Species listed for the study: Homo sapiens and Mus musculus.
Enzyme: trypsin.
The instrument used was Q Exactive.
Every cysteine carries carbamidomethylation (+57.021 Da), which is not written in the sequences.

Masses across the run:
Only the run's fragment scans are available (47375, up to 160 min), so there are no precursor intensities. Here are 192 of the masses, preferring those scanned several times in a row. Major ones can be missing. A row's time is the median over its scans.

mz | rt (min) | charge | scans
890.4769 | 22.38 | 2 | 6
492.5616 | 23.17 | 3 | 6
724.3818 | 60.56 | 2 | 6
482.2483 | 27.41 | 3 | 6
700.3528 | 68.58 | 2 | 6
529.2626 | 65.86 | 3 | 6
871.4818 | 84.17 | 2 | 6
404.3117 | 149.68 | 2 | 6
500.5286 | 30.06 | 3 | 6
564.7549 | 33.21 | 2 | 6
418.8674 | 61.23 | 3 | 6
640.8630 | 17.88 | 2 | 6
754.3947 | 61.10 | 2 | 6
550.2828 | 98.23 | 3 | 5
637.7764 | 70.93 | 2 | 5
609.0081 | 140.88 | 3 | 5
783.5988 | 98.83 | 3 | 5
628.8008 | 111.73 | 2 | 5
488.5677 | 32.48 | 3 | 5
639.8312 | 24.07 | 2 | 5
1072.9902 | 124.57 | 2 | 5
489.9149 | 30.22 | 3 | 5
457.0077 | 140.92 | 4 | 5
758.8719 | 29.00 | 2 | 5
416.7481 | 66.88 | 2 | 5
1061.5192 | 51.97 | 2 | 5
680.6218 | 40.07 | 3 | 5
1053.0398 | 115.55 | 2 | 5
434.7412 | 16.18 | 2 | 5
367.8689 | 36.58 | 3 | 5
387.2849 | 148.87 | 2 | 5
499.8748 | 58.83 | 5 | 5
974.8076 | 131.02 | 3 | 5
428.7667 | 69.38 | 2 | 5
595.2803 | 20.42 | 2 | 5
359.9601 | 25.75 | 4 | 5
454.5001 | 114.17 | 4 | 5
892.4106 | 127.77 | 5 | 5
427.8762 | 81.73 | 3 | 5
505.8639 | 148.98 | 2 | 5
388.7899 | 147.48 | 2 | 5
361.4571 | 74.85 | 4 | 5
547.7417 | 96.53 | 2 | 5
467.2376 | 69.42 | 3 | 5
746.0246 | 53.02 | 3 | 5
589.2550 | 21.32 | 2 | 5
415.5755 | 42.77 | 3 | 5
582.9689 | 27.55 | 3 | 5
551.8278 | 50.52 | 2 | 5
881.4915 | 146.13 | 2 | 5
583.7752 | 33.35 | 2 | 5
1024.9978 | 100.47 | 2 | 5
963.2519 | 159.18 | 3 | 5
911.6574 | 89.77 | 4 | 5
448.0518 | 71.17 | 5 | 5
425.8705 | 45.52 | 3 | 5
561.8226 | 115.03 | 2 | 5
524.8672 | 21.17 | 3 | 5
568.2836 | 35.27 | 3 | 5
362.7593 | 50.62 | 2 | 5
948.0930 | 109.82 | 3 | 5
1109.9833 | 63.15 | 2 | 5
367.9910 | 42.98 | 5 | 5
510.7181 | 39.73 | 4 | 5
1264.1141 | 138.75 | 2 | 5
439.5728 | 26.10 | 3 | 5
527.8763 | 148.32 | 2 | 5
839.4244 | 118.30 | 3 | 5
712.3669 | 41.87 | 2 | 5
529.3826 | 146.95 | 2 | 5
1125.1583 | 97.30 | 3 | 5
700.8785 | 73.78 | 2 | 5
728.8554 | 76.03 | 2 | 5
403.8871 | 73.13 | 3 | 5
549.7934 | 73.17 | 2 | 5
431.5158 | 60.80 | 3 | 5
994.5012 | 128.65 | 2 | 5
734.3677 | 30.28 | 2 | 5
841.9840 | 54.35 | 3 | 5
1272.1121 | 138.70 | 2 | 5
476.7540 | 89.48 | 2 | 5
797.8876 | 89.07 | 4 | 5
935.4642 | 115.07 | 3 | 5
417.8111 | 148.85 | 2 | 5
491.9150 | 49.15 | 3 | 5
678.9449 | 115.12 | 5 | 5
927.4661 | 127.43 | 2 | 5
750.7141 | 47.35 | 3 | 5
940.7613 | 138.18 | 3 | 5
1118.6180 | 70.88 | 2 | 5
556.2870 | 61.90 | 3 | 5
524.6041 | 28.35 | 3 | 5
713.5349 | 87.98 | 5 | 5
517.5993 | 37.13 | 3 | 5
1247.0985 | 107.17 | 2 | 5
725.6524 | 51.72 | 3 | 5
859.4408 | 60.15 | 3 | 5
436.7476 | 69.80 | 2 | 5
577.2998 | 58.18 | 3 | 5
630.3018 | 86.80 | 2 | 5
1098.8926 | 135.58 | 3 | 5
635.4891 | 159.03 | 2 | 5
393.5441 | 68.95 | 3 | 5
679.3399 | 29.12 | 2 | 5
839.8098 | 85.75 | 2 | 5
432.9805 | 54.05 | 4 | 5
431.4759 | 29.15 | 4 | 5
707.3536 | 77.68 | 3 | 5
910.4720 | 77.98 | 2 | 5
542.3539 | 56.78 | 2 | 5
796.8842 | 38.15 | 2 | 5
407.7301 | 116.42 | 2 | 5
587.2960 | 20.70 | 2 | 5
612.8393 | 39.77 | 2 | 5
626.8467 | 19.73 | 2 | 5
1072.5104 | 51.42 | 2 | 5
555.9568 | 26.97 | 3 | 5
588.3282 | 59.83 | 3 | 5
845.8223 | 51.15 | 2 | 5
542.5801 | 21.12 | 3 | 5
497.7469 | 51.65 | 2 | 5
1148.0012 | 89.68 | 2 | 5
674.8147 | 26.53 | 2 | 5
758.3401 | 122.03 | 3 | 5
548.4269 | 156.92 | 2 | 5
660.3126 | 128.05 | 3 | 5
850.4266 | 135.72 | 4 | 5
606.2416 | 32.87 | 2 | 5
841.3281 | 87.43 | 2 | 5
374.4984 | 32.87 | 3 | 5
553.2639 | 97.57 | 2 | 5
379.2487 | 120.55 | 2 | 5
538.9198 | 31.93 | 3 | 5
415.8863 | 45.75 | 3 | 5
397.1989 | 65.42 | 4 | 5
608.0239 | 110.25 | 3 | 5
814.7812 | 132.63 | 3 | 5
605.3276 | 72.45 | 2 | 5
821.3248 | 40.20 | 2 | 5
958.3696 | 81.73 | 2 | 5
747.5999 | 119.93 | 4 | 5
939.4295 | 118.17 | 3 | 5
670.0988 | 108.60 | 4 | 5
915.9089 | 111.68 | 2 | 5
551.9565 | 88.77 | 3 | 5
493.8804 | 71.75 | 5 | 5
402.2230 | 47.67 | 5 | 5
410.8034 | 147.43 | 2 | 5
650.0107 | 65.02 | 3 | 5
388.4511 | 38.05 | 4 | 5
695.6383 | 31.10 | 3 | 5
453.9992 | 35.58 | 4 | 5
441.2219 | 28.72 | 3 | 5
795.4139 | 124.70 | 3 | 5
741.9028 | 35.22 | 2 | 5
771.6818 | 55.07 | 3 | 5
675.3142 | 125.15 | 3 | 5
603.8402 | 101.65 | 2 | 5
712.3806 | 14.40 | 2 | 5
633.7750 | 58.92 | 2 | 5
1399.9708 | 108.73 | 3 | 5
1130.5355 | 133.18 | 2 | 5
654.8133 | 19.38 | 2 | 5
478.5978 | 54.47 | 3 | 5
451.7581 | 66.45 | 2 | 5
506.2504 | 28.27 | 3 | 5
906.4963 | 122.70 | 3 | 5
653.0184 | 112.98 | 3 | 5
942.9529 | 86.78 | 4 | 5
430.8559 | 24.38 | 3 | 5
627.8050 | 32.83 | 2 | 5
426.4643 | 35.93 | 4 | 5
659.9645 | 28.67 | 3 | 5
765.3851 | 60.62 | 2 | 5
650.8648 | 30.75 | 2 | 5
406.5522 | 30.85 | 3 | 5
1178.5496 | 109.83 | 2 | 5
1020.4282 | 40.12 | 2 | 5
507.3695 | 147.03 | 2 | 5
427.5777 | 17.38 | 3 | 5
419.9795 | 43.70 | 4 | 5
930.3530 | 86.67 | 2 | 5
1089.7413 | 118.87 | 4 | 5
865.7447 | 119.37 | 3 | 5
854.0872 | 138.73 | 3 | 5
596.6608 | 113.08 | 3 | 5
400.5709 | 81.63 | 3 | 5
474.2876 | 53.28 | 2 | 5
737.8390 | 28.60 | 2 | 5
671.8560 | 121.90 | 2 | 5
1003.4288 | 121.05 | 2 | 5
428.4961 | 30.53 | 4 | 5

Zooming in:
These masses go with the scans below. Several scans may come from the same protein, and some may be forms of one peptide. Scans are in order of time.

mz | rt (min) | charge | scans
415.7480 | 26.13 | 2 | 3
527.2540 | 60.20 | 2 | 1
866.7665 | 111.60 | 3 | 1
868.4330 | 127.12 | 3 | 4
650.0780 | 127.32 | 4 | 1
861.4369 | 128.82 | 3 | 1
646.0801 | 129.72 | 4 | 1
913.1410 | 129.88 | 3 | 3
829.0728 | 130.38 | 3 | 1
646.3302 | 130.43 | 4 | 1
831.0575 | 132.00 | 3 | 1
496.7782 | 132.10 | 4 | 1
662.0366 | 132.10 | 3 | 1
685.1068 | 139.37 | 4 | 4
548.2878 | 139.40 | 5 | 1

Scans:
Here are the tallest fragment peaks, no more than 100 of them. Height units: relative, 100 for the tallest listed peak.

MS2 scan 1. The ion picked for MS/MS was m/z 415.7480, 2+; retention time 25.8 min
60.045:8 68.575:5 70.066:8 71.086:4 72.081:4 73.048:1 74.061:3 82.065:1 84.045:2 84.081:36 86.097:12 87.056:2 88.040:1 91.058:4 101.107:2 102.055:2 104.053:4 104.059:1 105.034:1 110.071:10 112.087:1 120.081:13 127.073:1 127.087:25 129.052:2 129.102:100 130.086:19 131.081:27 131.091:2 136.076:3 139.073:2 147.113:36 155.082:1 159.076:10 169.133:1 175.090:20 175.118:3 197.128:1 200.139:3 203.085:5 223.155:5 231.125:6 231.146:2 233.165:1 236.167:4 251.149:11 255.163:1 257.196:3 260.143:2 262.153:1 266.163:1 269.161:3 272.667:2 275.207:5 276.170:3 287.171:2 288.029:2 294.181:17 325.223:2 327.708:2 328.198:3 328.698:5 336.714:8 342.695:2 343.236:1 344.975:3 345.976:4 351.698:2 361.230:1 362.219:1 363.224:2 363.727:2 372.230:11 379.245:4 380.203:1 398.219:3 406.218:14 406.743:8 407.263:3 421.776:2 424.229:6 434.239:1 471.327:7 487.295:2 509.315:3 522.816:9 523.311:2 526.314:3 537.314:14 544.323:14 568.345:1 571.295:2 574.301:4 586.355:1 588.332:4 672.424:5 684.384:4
Peak labels:
147.113 → y1 +K
294.181 → y2 +F
407.263 → y3 +I
544.323 → y4 +H
272.667 → y4++
672.424 → y5 +K
336.714 → y5++
372.230 → y6++ +A
159.076 → b2 +SA
287.171 → b3 +K
424.229 → b4 +H
537.314 → b5 +I
269.161 → b5++
684.384 → b6 +F
342.695 → b6++
129.102 → y1-H2O
130.086 → y1-NH3
276.170 → y2-H2O
526.314 → y4-H2O
328.198 → y5-NH3++
406.218 → b4-H2O
60.045 → a1
131.081 → a2
509.315 → a5
406.743 → precursor-H2O++
379.245 → internal KHI
398.219 → internal HIF
84.081 → imm K-NH3
86.097 → imm L/I
101.107 → imm K
110.071 → imm H
120.081 → imm F
131.091 → y1-NH3 isotope
First choice: SAKHIFK (prob. 99%)
Source protein: Clustered mitochondria protein homolog (Cluh, Q5SW19, Mus musculus)

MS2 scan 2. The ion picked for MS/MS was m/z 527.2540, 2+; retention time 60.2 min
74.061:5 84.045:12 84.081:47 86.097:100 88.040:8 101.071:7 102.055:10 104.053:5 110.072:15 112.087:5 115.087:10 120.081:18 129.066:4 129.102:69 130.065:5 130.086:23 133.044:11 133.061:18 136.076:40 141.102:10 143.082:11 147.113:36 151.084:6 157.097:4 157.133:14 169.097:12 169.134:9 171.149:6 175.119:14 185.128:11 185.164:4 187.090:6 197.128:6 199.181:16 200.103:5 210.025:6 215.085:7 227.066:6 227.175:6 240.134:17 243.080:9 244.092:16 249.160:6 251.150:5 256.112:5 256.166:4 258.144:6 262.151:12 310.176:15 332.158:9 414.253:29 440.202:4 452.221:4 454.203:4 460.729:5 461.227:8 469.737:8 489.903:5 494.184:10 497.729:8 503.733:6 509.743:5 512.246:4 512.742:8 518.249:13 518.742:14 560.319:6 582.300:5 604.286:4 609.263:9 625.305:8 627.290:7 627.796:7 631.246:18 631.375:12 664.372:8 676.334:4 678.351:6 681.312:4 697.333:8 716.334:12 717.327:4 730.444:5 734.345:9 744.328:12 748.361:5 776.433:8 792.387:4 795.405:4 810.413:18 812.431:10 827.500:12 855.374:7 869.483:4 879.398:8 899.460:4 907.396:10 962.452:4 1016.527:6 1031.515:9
Peak labels:
147.113 → y1 +K
310.176 → y2 +Y
560.319 → y4 +HI
697.333 → y5 +D[Cation:Na]
810.413 → y6 +L
469.737 → y7++ +Q
244.092 → b2 +DQ
494.184 → b4 +LD[Cation:Na]
631.246 → b5 +H
744.328 → b6 +I
907.396 → b7 +Y
454.203 → b7++
129.102 → y1-H2O
130.086 → y1-NH3
460.729 → y7-H2O++
461.227 → y7-NH3++
227.066 → b2-NH3
88.040 → a1
716.334 → a6
879.398 → a7
518.249 → precursor-H2O++
518.742 → precursor-NH3++
84.045 → imm Q-NH3
84.081 → imm K-NH3
86.097 → imm L/I
101.071 → imm Q
110.072 → imm H
136.076 → imm Y
First choice: DQLDHIYK and a sodium ion in place of a proton (+21.982 Da), position not fixed by the fragments (prob. 90%)
Source protein: Clustered mitochondria protein homolog (Cluh, Q5SW19, Mus musculus)

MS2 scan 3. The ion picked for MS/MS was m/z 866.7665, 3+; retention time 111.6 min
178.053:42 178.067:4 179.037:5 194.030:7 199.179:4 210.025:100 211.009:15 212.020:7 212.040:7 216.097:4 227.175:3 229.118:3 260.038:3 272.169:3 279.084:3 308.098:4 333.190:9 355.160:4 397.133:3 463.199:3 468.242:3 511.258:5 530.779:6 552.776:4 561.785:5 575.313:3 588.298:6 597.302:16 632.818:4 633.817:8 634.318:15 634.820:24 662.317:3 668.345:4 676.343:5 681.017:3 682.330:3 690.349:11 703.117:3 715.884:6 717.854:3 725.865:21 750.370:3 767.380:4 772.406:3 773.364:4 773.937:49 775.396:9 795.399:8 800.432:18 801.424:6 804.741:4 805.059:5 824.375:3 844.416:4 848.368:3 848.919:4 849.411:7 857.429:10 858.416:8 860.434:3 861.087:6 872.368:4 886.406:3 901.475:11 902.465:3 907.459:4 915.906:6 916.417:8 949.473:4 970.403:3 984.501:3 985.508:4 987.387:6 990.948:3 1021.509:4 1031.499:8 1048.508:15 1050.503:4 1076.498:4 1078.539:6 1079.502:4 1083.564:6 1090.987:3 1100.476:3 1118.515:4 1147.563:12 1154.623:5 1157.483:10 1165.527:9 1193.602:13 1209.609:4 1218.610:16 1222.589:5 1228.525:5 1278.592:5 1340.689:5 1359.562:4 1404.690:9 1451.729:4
Peak labels:
333.190 → y2 +WK
575.313 → y4 +EL
800.432 → y6 +PQ
901.475 → y7 +T
1048.508 → y8 +M[Oxidation]
1147.563 → y9 +V
1218.610 → y10 +A
1404.690 → y11 +W
907.459 → b9
1021.509 → b10 +N
511.258 → b10++
561.785 → b11++ +T
1193.602 → b12 +A
597.302 → b12++
690.349 → b13++ +W
725.865 → b14++ +A
775.396 → b15++ +V
848.919 → b16++ +M[Oxidation]
1076.498 → b20++
1031.499 → y8-NH3
1340.689 → y11-CH4SO
552.776 → b11-H2O++
588.298 → b12-H2O++
860.434 → precursor-H2O+++
355.160 → internal PQE
468.242 → internal PQEL
First choice: KNRPPGAADNTAWAVM[Oxidation]TPQELWK via the M+1 peak (prob. 99%)
Source protein: Clustered mitochondria protein homolog (Cluh, Q5SW19, Mus musculus)

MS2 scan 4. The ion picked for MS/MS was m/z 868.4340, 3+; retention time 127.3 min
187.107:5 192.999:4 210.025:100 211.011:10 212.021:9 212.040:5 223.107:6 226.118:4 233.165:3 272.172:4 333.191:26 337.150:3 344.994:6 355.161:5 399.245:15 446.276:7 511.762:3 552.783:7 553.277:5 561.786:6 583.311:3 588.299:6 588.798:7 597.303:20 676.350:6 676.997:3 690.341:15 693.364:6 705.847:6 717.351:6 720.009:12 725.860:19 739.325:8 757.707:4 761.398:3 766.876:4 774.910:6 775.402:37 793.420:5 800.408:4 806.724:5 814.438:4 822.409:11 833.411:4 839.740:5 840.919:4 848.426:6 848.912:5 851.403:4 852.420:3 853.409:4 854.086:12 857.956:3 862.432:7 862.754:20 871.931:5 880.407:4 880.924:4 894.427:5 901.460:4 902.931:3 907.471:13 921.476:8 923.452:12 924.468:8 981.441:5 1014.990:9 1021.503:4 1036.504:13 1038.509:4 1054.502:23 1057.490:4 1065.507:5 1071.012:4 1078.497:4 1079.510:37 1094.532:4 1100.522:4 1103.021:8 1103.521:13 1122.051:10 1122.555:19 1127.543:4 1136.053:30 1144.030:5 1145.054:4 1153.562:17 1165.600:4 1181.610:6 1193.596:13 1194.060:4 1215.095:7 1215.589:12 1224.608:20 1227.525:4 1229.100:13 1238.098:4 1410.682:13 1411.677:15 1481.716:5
Peak labels:
333.191 → y2 +WK
446.276 → y3 +L
597.303 → y4 +E[Cation:Na]
822.409 → y6 +PQ
923.452 → y7 +T
1054.502 → y8 +M
1153.562 → y9 +V
1224.608 → y10 +A
1410.682 → y11 +W
705.847 → y11++
1481.716 → y12 +A
848.912 → y14++ +NT
1103.021 → y20++
1238.098 → y22++ +NR
399.245 → b3 +KNR
907.471 → b9
1021.503 → b10 +N
1122.555 → b11 +T
561.786 → b11++
1193.596 → b12 +A
690.341 → b13++ +W
725.860 → b14++ +A
775.402 → b15++ +V
840.919 → b16++ +M
1079.510 → b20++
1136.053 → b21++ +L
1229.100 → b22++ +W
1036.504 → y8-H2O
226.118 → b2-NH3
552.783 → b11-H2O++
553.277 → b11-NH3++
588.299 → b12-H2O++
588.798 → b12-NH3++
717.351 → b14-NH3++
766.876 → b15-NH3++
1071.012 → b20-NH3++
1127.543 → b21-NH3++
1165.600 → a12
862.432 → precursor-H2O+++
862.754 → precursor-NH3+++
1103.521 → y20++ isotope
1411.677 → y11 isotope
First choice: KNRPPGAADNTAWAVMTPQELWK plus a sodium ion in place of a proton (+21.982 Da), site not determined (prob. 90%)
Source protein: Clustered mitochondria protein homolog (Cluh, Q5SW19, Mus musculus)

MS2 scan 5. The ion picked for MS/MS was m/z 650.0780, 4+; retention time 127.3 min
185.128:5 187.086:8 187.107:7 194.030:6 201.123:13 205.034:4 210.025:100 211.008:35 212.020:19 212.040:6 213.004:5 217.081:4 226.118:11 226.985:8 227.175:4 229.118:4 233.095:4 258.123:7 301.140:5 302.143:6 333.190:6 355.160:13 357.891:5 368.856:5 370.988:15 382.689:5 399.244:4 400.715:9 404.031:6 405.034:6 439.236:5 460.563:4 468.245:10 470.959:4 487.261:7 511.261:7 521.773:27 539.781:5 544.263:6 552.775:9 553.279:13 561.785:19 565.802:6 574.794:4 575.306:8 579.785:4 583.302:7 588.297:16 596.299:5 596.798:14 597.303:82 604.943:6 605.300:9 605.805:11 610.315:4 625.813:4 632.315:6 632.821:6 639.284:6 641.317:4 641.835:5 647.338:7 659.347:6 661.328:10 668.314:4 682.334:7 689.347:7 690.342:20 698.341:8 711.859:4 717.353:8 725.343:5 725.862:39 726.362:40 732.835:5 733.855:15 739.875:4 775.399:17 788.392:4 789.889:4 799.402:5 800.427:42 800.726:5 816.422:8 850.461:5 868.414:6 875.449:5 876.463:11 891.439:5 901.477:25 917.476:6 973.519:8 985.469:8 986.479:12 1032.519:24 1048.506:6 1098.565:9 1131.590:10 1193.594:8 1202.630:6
Compared with scan 4, the neutral mass is about 6.00 Da lighter. Recurring here: that scan's b3, b11++, b12, b13++, b14++, b15++ and y2. Moved by the same mass: scan 4's y8 to 1048.506.
Peak labels:
333.190 → y2 +WK
800.427 → y6
400.715 → y6++
901.477 → y7 +T
1048.506 → y8 +M[Oxidation]
399.244 → b3 +KNR
511.261 → b10++
561.785 → b11++ +T
1193.594 → b12 +A
597.303 → b12++
690.342 → b13++ +W
460.563 → b13+++
725.862 → b14++ +A
775.399 → b15++ +V
632.315 → b18+++ +M[Oxidation]TP
226.118 → b2-NH3
552.775 → b11-H2O++
553.279 → b11-NH3++
588.297 → b12-H2O++
717.353 → b14-NH3++
355.160 → internal PQE
468.245 → internal PQEL
726.362 → b14++ isotope
First choice: KNRPPGAADNTAWAVM[Oxidation]TPQELWK (prob. 99%)
Source protein: Clustered mitochondria protein homolog (Cluh, Q5SW19, Mus musculus)

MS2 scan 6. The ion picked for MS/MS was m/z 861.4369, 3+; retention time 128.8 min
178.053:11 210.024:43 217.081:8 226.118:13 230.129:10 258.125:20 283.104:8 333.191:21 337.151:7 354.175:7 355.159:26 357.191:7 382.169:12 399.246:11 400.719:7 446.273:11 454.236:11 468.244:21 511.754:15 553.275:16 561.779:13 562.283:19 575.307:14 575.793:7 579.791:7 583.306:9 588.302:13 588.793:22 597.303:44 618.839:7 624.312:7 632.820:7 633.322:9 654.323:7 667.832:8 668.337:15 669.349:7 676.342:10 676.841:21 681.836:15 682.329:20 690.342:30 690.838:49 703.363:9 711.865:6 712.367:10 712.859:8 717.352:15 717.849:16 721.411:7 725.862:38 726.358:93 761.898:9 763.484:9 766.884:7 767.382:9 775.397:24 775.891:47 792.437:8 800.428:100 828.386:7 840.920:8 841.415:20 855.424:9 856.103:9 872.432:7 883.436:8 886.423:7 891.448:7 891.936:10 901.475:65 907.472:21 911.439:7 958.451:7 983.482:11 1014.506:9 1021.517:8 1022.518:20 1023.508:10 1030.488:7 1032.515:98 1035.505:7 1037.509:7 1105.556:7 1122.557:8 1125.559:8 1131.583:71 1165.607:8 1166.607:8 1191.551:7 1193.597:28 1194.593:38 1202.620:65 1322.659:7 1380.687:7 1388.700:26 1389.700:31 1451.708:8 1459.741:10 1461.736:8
Against scan 5, this peptide measures about 14.99 Da lighter. Shared peaks include that scan's b3, y2, y6, y6++ and y7.
Peak labels:
333.191 → y2 +WK
446.273 → y3 +L
800.428 → y6 +PQE
400.719 → y6++
901.475 → y7 +T
1032.515 → y8 +M
1131.583 → y9 +V
1202.620 → y10 +A
1388.700 → y11 +W
1459.741 → y12 +A
399.246 → b3 +KNR
721.411 → b7
792.437 → b8 +A
907.472 → b9 +D
454.236 → b9++
1022.518 → b10 +N[Deamidated]
511.754 → b10++
562.283 → b11++ +T
1194.593 → b12 +A
1380.687 → b13 +W
690.838 → b13++
1451.708 → b14 +A
726.358 → b14++
775.891 → b15++ +V
841.415 → b16++ +M
891.936 → b17++ +T
1125.559 → b21++
1014.506 → y8-H2O
958.451 → y17-NH3++
1035.505 → y19-NH3++
226.118 → b2-NH3
1105.556 → b11-H2O
553.275 → b11-H2O++
588.793 → b12-H2O++
681.836 → b13-H2O++
682.329 → b13-NH3++
717.352 → b14-H2O++
717.849 → b14-NH3++
766.884 → b15-H2O++
767.382 → b15-NH3++
883.436 → b17-NH3++
855.424 → precursor-H2O+++
217.081 → internal N[Deamidated]T
230.129 → internal AW-CO
258.125 → internal AW
337.151 → internal PQE-H2O
355.159 → internal PQE
357.191 → internal WAV
468.244 → internal PQEL
654.323 → internal PQELW
1389.700 → y11 isotope
First choice: KNRPPGAADN[Deamidated]TAWAVMTPQELWK (prob. 70%); or KNRPPGAADNTAWAVMTPQELWK via the M+1 peak (prob. 25%)
Source protein: Clustered mitochondria protein homolog (Cluh, Q5SW19, Mus musculus)

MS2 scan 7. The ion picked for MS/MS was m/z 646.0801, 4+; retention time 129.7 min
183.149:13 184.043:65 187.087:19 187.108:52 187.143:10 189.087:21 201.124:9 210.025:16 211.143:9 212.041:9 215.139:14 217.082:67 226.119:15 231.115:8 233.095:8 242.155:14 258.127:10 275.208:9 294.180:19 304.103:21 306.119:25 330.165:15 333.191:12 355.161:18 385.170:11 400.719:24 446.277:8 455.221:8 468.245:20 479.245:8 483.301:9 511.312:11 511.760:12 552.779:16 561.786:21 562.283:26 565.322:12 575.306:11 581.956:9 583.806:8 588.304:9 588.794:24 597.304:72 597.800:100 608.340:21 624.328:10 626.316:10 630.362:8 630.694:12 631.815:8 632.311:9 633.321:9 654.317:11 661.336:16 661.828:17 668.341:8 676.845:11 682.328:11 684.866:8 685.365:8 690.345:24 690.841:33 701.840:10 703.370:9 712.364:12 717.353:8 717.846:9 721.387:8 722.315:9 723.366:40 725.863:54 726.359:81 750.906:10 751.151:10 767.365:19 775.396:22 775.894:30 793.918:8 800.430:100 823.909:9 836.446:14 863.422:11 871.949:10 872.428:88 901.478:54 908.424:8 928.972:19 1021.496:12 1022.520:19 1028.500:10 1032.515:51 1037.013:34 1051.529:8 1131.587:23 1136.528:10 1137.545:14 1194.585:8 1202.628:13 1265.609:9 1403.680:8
Compared with scan 5, the neutral mass is about 15.99 Da lighter. The peaks in common include that scan's b12++, b13++, b14++, b15++, y2, y6, y6++ and y7. Shifted by that mass: scan 5's y8 to 1032.515.
Peak labels:
333.191 → y2 +WK
446.277 → y3 +L
703.370 → y5 +QE
800.430 → y6 +P
400.719 → y6++
901.478 → y7 +T
1032.515 → y8 +M
1131.587 → y9 +V
1202.628 → y10 +A
561.786 → b11++
597.304 → b12++ +A
690.345 → b13++ +W
725.863 → b14++ +A
775.396 → b15++ +V
685.365 → y5-H2O
226.119 → b2-NH3
552.779 → b11-H2O++
588.304 → b12-H2O++
588.794 → b12-NH3++
717.353 → b14-NH3++
355.161 → internal PQE
468.245 → internal PQEL
562.283 → b11++ isotope
690.841 → b13++ isotope
726.359 → b14++ isotope
775.894 → b15++ isotope
First choice: KNRPPGAADNTAWAVMTPQELWK (prob. 90%)
Source protein: Clustered mitochondria protein homolog (Cluh, Q5SW19, Mus musculus)

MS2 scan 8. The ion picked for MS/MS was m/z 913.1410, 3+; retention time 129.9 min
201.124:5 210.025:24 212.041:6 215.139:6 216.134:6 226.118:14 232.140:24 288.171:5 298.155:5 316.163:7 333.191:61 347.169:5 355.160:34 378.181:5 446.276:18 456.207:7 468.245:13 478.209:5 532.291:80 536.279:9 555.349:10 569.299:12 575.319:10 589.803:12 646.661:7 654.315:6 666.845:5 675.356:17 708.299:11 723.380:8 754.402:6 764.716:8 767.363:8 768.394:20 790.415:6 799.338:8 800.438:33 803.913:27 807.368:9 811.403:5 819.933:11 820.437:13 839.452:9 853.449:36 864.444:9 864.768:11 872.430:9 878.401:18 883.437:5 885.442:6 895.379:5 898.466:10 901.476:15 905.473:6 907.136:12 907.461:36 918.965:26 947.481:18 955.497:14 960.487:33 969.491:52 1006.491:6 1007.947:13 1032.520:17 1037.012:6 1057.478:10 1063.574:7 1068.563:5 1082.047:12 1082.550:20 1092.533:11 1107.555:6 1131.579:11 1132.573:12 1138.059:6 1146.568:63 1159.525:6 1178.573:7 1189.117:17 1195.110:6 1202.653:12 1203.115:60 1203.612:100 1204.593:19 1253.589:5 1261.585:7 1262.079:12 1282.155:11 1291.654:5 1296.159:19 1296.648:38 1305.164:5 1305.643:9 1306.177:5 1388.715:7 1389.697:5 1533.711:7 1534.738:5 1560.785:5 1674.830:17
Relative to scan 7, the neutral mass is about 156.11 Da heavier. Recurring here: scan 7's y2, y3, y7, y8 and y9. Shifted by that mass, divided by the ion's charge: that scan's b12++ to 675.356 (b13++ here), b13++ to 768.394 (b14++ here), b14++ to 803.913 (b15++ here), b15++ to 853.449 (b16++ here).
Peak labels:
333.191 → y2 +WK
446.276 → y3 +L
575.319 → y4 +E
901.476 → y7 +TPQ
1032.520 → y8 +M
1131.579 → y9 +V
1388.715 → y11 +WA
1560.785 → y13 +TA
1674.830 → y14 +N
555.349 → b4
1063.574 → b10
532.291 → b10++
675.356 → b13++ +NTA
768.394 → b14++ +W
803.913 → b15++ +A
853.449 → b16++ +V
918.965 → b17++ +M
969.491 → b18++ +T
1082.047 → b20++ +PQ
1146.568 → b21++ +E
1203.115 → b22++ +L
1296.159 → b23++ +W
316.163 → y2-NH3
1282.155 → y23-H2O++
666.845 → b13-NH3++
960.487 → b18-H2O++
1138.059 → b21-NH3++
907.136 → precursor-H2O+++
907.461 → precursor-NH3+++
226.118 → internal PQ
355.160 → internal PQE
456.207 → internal TPQE
468.245 → internal PQEL
1082.550 → b20++ isotope
1203.612 → b22++ isotope
First choice: RKNRPPGAADNTAWAVMTPQELWK (prob. 99%)
Source protein: Clustered mitochondria protein homolog (Cluh, Q5SW19, Mus musculus)

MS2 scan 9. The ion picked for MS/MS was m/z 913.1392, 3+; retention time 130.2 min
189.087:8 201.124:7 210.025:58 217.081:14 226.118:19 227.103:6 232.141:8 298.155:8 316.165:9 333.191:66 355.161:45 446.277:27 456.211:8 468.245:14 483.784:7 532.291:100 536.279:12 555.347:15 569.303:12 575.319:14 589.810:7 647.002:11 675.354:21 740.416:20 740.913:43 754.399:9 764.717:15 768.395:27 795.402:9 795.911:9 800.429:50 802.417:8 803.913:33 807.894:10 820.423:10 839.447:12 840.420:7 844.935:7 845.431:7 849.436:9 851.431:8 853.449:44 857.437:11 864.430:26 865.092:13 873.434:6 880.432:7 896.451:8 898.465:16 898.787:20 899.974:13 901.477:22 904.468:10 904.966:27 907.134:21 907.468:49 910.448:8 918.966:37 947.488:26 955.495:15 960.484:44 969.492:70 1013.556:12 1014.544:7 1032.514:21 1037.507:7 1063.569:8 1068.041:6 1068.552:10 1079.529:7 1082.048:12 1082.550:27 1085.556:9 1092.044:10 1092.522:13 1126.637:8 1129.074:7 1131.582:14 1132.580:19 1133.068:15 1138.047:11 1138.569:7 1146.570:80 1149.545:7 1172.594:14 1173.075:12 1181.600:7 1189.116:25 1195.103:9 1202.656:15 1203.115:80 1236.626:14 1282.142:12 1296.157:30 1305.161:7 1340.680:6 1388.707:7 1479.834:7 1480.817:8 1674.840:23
Same precursor as scan 8 and at about the same time. Recurring here: scan 8's y2, y3, y4, y7, y8, y9, y11 and y14.
Peak labels:
333.191 → y2 +WK
446.277 → y3 +L
575.319 → y4 +E
800.429 → y6 +PQ
901.477 → y7 +T
1032.514 → y8 +M
1131.582 → y9 +V
1388.707 → y11 +WA
1674.840 → y14 +NTA
555.347 → b4
1063.569 → b10
532.291 → b10++
675.354 → b13++ +NTA
768.395 → b14++ +W
803.913 → b15++ +A
853.449 → b16++ +V
918.966 → b17++ +M
969.492 → b18++ +T
1082.048 → b20++ +PQ
1146.570 → b21++ +E
1203.115 → b22++ +L
1296.157 → b23++ +W
316.165 → y2-NH3
1282.142 → y23-H2O++
795.402 → b15-NH3++
844.935 → b16-NH3++
910.448 → b17-NH3++
960.484 → b18-H2O++
1138.047 → b21-NH3++
907.134 → precursor-H2O+++
907.468 → precursor-NH3+++
226.118 → internal PQ
355.161 → internal PQE
456.211 → internal TPQE
468.245 → internal PQEL
795.911 → b15-NH3++ isotope
845.431 → b16-NH3++ isotope
1082.550 → b20++ isotope
1132.580 → y9 isotope
First choice: RKNRPPGAADNTAWAVMTPQELWK (prob. 99%)
Source protein: Clustered mitochondria protein homolog (Cluh, Q5SW19, Mus musculus)

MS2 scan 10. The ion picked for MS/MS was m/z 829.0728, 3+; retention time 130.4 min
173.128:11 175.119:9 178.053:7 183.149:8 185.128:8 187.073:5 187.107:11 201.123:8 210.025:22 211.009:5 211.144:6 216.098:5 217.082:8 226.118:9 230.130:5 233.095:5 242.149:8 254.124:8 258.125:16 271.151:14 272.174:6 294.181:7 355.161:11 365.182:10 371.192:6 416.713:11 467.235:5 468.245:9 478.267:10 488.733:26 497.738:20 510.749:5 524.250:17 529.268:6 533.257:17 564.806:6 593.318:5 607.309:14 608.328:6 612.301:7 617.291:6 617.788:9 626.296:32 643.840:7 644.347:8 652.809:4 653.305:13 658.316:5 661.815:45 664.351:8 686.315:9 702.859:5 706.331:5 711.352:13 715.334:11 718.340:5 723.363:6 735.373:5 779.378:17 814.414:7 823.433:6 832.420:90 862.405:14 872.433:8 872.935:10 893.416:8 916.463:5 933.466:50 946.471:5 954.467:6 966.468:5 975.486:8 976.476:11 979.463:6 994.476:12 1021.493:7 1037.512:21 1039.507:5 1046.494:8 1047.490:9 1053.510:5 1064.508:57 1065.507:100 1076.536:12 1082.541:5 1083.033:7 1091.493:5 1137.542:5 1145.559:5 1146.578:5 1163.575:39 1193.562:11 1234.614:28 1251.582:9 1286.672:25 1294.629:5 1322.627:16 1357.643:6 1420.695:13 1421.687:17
Peak labels:
365.182 → y2 +W[Dioxidation]K
478.267 → y3 +L
607.309 → y4 +E
735.373 → y5 +Q
832.420 → y6 +P
416.713 → y6++
933.466 → y7 +T
467.235 → y7++
1064.508 → y8 +M
1163.575 → y9 +V
1234.614 → y10 +A
1420.695 → y11 +W
271.151 → b2 +NR
593.318 → b6
664.351 → b7 +A
779.378 → b8 +D
893.416 → b9 +N
994.476 → b10 +T
497.738 → b10++
1065.507 → b11 +A
533.257 → b11++
1251.582 → b12 +W
626.296 → b12++
1322.627 → b13 +A
661.815 → b13++
1421.687 → b14 +V
711.352 → b14++
718.340 → y5-NH3
814.414 → y6-H2O
1046.494 → y8-H2O
1145.559 → y9-H2O
254.124 → b2-NH3
488.733 → b10-H2O++
1047.490 → b11-H2O
524.250 → b11-H2O++
617.291 → b12-H2O++
617.788 → b12-NH3++
652.809 → b13-H2O++
653.305 → b13-NH3++
966.468 → a10
1037.512 → a11
1294.629 → a13
187.073 → internal AD
216.098 → internal NT
226.118 → internal PQ
230.130 → internal AW-CO
233.095 → internal MT
258.125 → internal AW
355.161 → internal PQE
371.192 → internal QEL
468.245 → internal PQEL
686.315 → internal PQELW[Dioxidation]
First choice: NRPPGAADNTAWAVMTPQELW[Dioxidation]K (prob. 90%)
Source protein: Clustered mitochondria protein homolog (Cluh, Q5SW19, Mus musculus)

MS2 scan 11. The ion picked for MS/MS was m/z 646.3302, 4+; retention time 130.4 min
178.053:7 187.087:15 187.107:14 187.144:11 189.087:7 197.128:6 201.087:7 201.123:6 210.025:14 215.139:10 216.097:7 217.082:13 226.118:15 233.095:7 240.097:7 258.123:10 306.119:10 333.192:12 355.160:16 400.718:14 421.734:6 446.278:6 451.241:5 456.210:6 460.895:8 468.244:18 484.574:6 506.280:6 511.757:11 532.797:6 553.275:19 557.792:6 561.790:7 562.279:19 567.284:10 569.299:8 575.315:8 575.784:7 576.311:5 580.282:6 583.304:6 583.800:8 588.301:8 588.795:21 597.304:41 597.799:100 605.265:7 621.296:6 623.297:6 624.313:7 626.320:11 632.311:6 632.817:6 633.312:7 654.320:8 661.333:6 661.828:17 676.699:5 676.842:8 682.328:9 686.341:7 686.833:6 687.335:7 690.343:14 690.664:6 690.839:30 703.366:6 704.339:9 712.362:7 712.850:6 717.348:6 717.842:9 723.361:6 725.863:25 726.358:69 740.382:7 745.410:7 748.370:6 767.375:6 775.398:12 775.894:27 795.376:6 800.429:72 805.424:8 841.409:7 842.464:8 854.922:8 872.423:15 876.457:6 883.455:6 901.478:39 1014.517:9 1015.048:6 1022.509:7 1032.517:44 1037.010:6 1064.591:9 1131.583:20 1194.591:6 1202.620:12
Relative to scan 7, this peptide measures about 1.00 Da heavier. The peaks in common include scan 7's y3, y5, y6, y6++, y7, y8, y9 and y10. Shifted by that mass, divided by the ion's charge: that scan's b11++ to 562.279, b12++ to 597.799, b13++ to 690.839, b14++ to 726.358, b15++ to 775.894.
Peak labels:
333.192 → y2 +WK
446.278 → y3 +L
575.315 → y4 +E
703.366 → y5 +Q
800.429 → y6 +P
400.718 → y6++
901.478 → y7 +T
451.241 → y7++
1032.517 → y8 +M
1131.583 → y9 +V
1202.620 → y10 +A
1022.509 → b10
511.757 → b10++
562.279 → b11++ +T
1194.591 → b12 +A
597.799 → b12++
690.839 → b13++ +W
460.895 → b13+++
726.358 → b14++ +A
484.574 → b14+++
775.894 → b15++ +V
841.409 → b16++ +M
686.341 → y5-NH3
883.455 → y7-H2O
1014.517 → y8-H2O
557.792 → y9-NH3++
226.118 → b2-NH3
553.275 → b11-H2O++
588.795 → b12-H2O++
682.328 → b13-NH3++
717.348 → b14-H2O++
717.842 → b14-NH3++
767.375 → b15-NH3++
189.087 → internal N[Deamidated]T-CO
217.082 → internal N[Deamidated]T
233.095 → internal MT
258.123 → internal AW
355.160 → internal PQE
456.210 → internal TPQE
468.244 → internal PQEL
First choice: KNRPPGAADN[Deamidated]TAWAVMTPQELWK (prob. 60%); or KN[Deamidated]RPPGAADNTAWAVMTPQELWK (prob. 20%)
Source protein: Clustered mitochondria protein homolog (Cluh, Q5SW19, Mus musculus)

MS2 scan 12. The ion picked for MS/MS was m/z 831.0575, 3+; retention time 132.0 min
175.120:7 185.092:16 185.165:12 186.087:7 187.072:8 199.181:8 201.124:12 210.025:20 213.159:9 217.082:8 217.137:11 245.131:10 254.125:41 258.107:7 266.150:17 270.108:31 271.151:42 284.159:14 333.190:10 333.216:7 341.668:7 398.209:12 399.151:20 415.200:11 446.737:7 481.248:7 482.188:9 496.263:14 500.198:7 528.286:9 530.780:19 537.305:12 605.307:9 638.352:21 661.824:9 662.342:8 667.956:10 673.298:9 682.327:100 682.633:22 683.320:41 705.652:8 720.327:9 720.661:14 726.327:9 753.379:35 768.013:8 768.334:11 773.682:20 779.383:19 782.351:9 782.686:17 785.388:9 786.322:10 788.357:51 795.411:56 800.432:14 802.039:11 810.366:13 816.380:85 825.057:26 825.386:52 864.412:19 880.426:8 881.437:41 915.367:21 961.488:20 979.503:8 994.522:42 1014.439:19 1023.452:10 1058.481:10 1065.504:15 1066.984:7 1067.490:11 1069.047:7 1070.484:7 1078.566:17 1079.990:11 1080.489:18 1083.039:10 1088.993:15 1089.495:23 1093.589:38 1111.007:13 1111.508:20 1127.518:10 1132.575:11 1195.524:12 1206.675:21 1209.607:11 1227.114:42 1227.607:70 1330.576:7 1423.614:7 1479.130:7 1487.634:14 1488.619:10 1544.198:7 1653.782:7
Peak labels: none made
First choice: none found

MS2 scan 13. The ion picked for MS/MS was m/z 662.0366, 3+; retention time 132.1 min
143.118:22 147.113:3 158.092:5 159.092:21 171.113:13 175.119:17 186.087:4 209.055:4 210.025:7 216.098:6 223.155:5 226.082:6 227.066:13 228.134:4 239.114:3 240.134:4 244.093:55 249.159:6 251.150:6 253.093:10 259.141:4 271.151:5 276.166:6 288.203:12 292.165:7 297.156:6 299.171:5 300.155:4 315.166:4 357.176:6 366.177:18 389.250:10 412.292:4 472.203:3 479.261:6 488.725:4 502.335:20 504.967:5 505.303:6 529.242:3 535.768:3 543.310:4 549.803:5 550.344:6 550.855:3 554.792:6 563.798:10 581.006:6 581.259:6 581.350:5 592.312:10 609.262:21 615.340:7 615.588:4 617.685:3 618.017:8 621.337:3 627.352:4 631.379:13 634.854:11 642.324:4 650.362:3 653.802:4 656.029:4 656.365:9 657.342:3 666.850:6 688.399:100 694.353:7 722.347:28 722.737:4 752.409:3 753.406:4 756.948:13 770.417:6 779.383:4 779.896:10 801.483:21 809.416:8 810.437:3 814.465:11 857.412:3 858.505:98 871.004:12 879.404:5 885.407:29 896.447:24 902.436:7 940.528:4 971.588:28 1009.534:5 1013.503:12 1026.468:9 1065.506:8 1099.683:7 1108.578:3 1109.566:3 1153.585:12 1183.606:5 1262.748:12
Peak labels:
175.119 → y1 +R
276.166 → y2 +T
389.250 → y3 +I
502.335 → y4 +L
631.379 → y5 +E
688.399 → y6 +G
801.483 → y7 +I
858.505 → y8 +G
971.588 → y9 +I
1099.683 → y10 +K
550.344 → y10++
1262.748 → y11 +Y
756.948 → y13++ +HI
814.465 → y14++ +D
543.310 → y14+++
871.004 → y15++ +L
581.006 → y15+++
244.093 → b2 +DQ
357.176 → b3 +L
472.203 → b4 +D
609.262 → b5 +H
722.347 → b6 +I
885.407 → b7 +Y
1013.503 → b8 +K
563.798 → b9++ +I
1183.606 → b10 +G
592.312 → b10++
158.092 → y1-NH3
259.141 → y2-NH3
226.082 → b2-H2O
227.066 → b2-NH3
1108.578 → b9-H2O
1109.566 → b9-NH3
554.792 → b9-H2O++
216.098 → a2
694.353 → a6
857.412 → a7
656.029 → precursor-H2O+++
223.155 → internal HI-CO
251.150 → internal HI
253.093 → internal DH
292.165 → internal YK
300.155 → internal IGE
366.177 → internal LDH
412.292 → internal KIGI
479.261 → internal LDHI
529.242 → internal DHIY
656.365 → precursor-H2O+++ isotope
First choice: DQLDHIYKIGIGELITR (prob. 99%)
Source protein: Clustered mitochondria protein homolog (Cluh, Q5SW19, Mus musculus)
Probable co-eluting peptide: AVGSISSTAFDIR (2+, m/z 662.35): b2 171.113, b3 228.134, y2 288.203, b4 315.166, y5 621.337, y7 809.416, y8 896.447, y9 1009.534, y11 1153.585

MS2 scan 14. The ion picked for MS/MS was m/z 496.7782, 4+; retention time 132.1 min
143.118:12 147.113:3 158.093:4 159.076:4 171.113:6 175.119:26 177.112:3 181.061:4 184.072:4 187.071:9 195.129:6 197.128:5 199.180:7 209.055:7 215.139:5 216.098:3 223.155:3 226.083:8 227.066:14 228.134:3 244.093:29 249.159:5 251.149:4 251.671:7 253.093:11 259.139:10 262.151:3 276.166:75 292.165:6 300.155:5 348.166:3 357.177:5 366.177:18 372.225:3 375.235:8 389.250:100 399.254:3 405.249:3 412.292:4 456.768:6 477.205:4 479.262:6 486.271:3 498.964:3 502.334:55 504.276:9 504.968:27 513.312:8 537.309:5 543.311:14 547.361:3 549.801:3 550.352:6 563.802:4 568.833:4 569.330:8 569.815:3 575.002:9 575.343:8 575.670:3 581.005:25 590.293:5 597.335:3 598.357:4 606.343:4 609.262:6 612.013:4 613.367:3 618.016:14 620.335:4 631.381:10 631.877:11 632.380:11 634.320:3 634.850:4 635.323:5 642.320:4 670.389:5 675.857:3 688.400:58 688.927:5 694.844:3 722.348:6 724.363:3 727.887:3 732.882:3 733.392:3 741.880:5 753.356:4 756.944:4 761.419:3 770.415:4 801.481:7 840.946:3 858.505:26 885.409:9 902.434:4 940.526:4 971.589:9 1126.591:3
Same neutral mass as scan 13, at another charge and at about the same time. The peaks in common include that scan's y5, y6, y7, y8, y9, y13++, y14+++ and y15+++.
Peak labels:
175.119 → y1 +R
276.166 → y2 +T
389.250 → y3 +I
195.129 → y3++
502.334 → y4 +L
251.671 → y4++
631.381 → y5 +E
688.400 → y6 +G
801.481 → y7 +I
858.505 → y8 +G
971.589 → y9 +I
631.877 → y11++ +YK
756.944 → y13++ +HI
504.968 → y13+++
543.311 → y14+++ +D
581.005 → y15+++ +L
244.093 → b2 +DQ
357.177 → b3 +L
609.262 → b5 +DH
722.348 → b6 +I
885.409 → b7 +Y
1126.591 → b9 +KI
563.802 → b9++
741.880 → b13++
158.093 → y1-NH3
259.139 → y2-NH3
372.225 → y3-NH3
613.367 → y5-H2O
670.389 → y6-H2O
226.083 → b2-H2O
227.066 → b2-NH3
732.882 → b13-H2O++
216.098 → a2
143.118 → internal IG-CO
159.076 → internal GE-CO
171.113 → internal IG
187.071 → internal GE
197.128 → internal IT-H2O
215.139 → internal IT
223.155 → internal HI-CO
228.134 → internal GIG
251.149 → internal HI
253.093 → internal DH
292.165 → internal YK
300.155 → internal IGE
366.177 → internal LDH
405.249 → internal IYK
412.292 → internal KIGI
479.262 → internal LDHI
632.380 → y11++ isotope
First choice: DQLDHIYKIGIGELITR (prob. 99%)
Source protein: Clustered mitochondria protein homolog (Cluh, Q5SW19, Mus musculus)

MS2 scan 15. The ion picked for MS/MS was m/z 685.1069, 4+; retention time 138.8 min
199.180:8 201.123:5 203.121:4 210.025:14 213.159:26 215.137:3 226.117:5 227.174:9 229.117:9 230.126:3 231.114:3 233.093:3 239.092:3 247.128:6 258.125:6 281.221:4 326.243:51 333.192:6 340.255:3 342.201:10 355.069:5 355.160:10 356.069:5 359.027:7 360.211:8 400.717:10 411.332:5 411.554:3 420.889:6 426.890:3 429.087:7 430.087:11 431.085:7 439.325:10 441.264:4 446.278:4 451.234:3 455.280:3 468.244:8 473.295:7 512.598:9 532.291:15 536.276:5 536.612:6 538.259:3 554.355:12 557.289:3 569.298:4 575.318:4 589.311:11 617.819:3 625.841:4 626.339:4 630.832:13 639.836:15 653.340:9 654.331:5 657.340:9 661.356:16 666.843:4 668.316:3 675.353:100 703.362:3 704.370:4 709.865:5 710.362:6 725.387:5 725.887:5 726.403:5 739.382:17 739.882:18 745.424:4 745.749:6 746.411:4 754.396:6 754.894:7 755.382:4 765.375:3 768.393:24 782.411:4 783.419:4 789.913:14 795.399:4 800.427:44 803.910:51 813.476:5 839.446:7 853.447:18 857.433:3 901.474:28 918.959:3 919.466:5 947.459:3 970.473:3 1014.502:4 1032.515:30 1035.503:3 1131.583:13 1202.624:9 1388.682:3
The same neutral mass as scan 8, at another charge, but 9 min later. Shared peaks include scan 8's b16++, b17++, y2, y3, y4, y7, y8 and y9.
Peak labels:
333.192 → y2 +WK
446.278 → y3 +L
575.318 → y4 +E
800.427 → y6 +PQ
400.717 → y6++
901.474 → y7 +T
1032.515 → y8 +M
1131.583 → y9 +V
1202.624 → y10 +A
532.291 → b10++
589.311 → b11++ +N
639.836 → b12++ +T
426.890 → b12+++
675.353 → b13++ +A
768.393 → b14++ +W
512.598 → b14+++
803.910 → b15++ +A
536.276 → b15+++
853.447 → b16++ +V
569.298 → b16+++
918.959 → b17++ +M
782.411 → y6-H2O
1014.502 → y8-H2O
557.289 → y9-H2O++
630.832 → b12-H2O++
666.843 → b13-NH3++
795.399 → b15-NH3++
203.121 → internal VM-CO
226.117 → internal PQ
230.126 → internal AW-CO
231.114 → internal VM
233.093 → internal MT
258.125 → internal AW
355.160 → internal PQE
468.244 → internal PQEL
536.612 → b15+++ isotope
919.466 → b17++ isotope
First choice: RKNRPPGAADNTAWAVMTPQELWK (prob. 99%)
Source protein: Clustered mitochondria protein homolog (Cluh, Q5SW19, Mus musculus)

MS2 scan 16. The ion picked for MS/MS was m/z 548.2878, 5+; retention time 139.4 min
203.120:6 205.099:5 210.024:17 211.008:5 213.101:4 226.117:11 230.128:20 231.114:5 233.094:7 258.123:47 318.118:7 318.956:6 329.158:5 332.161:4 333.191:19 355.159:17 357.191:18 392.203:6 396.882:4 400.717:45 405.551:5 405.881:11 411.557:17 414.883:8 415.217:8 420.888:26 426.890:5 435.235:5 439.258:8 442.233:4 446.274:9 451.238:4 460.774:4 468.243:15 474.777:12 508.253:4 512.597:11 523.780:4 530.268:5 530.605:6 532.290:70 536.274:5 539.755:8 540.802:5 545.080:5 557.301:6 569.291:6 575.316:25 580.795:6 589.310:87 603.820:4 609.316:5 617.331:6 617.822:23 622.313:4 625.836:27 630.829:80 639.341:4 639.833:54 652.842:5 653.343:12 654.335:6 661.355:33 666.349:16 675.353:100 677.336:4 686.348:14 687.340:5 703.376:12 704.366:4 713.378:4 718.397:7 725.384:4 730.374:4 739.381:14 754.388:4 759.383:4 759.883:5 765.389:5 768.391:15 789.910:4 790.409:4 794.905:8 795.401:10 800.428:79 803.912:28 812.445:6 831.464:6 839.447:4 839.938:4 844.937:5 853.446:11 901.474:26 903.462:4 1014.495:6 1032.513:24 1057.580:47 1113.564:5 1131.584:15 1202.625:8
The same neutral mass as scan 8, in a different charge state, but 10 min later. Shared peaks include that scan's b15++, b16++, y2, y3, y4, y7, y8 and y9.
Peak labels:
333.191 → y2 +WK
446.274 → y3 +L
575.316 → y4 +E
703.376 → y5 +Q
800.428 → y6 +P
400.717 → y6++
901.474 → y7 +T
451.238 → y7++
1032.513 → y8 +M
1131.584 → y9 +V
1202.625 → y10 +A
730.374 → y12++ +AW
439.258 → b8++
474.777 → b9++ +A
532.290 → b10++ +D
589.310 → b11++ +N
639.833 → b12++ +T
426.890 → b12+++
675.353 → b13++ +A
768.391 → b14++ +W
512.597 → b14+++
803.912 → b15++ +A
536.274 → b15+++
853.446 → b16++ +V
557.301 → y4-H2O
686.348 → y5-NH3
392.203 → y6-NH3++
442.233 → y7-H2O++
1014.495 → y8-H2O
508.253 → y8-NH3++
1113.564 → y9-H2O
523.780 → b10-NH3++
580.795 → b11-NH3++
630.829 → b12-H2O++
666.349 → b13-H2O++
759.383 → b14-H2O++
759.883 → b14-NH3++
794.905 → b15-H2O++
795.401 → b15-NH3++
844.937 → b16-NH3++
203.120 → internal VM-CO
205.099 → internal MT-CO
226.117 → internal PQ
230.128 → internal AW-CO
231.114 → internal VM
233.094 → internal MT
258.123 → internal AW
329.158 → internal AWA
332.161 → internal VMT
355.159 → internal PQE
357.191 → internal WAV
468.243 → internal PQEL
First choice: RKNRPPGAADNTAWAVMTPQELWK (prob. 99%)
Source protein: Clustered mitochondria protein homolog (Cluh, Q5SW19, Mus musculus)

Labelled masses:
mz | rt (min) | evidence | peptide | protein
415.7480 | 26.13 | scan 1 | SAKHIFK | Cluh
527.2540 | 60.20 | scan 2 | DQLDHIYK + a sodium ion in place of a proton (+21.982 Da) (site open) | Cluh
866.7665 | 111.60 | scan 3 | KNRPPGAADNTAWAVM[Oxidation]TPQELWK via the M+1 peak | Cluh
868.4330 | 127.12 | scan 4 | KNRPPGAADNTAWAVMTPQELWK and a sodium ion in place of a proton (+21.982 Da), position not fixed by the fragments | Cluh
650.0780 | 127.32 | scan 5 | KNRPPGAADNTAWAVM[Oxidation]TPQELWK | Cluh
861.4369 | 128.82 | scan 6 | KNRPPGAADN[Deamidated]TAWAVMTPQELWK (uncertain) | Cluh
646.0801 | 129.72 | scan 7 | KNRPPGAADNTAWAVMTPQELWK | Cluh
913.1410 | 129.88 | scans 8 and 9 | RKNRPPGAADNTAWAVMTPQELWK | Cluh
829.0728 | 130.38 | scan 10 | NRPPGAADNTAWAVMTPQELW[Dioxidation]K | Cluh
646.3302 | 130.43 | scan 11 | KNRPPGAADN[Deamidated]TAWAVMTPQELWK (site uncertain) | Cluh
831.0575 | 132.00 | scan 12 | unassigned | -
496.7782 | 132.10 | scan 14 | DQLDHIYKIGIGELITR | Cluh
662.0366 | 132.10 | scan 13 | DQLDHIYKIGIGELITR | Cluh
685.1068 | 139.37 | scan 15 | RKNRPPGAADNTAWAVMTPQELWK | Cluh
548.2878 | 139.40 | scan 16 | RKNRPPGAADNTAWAVMTPQELWK | Cluh

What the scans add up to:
- Scans 1, 2, 3, 4, 5, 6, 7, 8, 9, 10, 11, 13, 14, 15 and 16: 6 peptides of Clustered mitochondria protein homolog (Cluh, Q5SW19, Mus musculus). These scans cover residues 805-828 and 875-898 of its 1315 residues.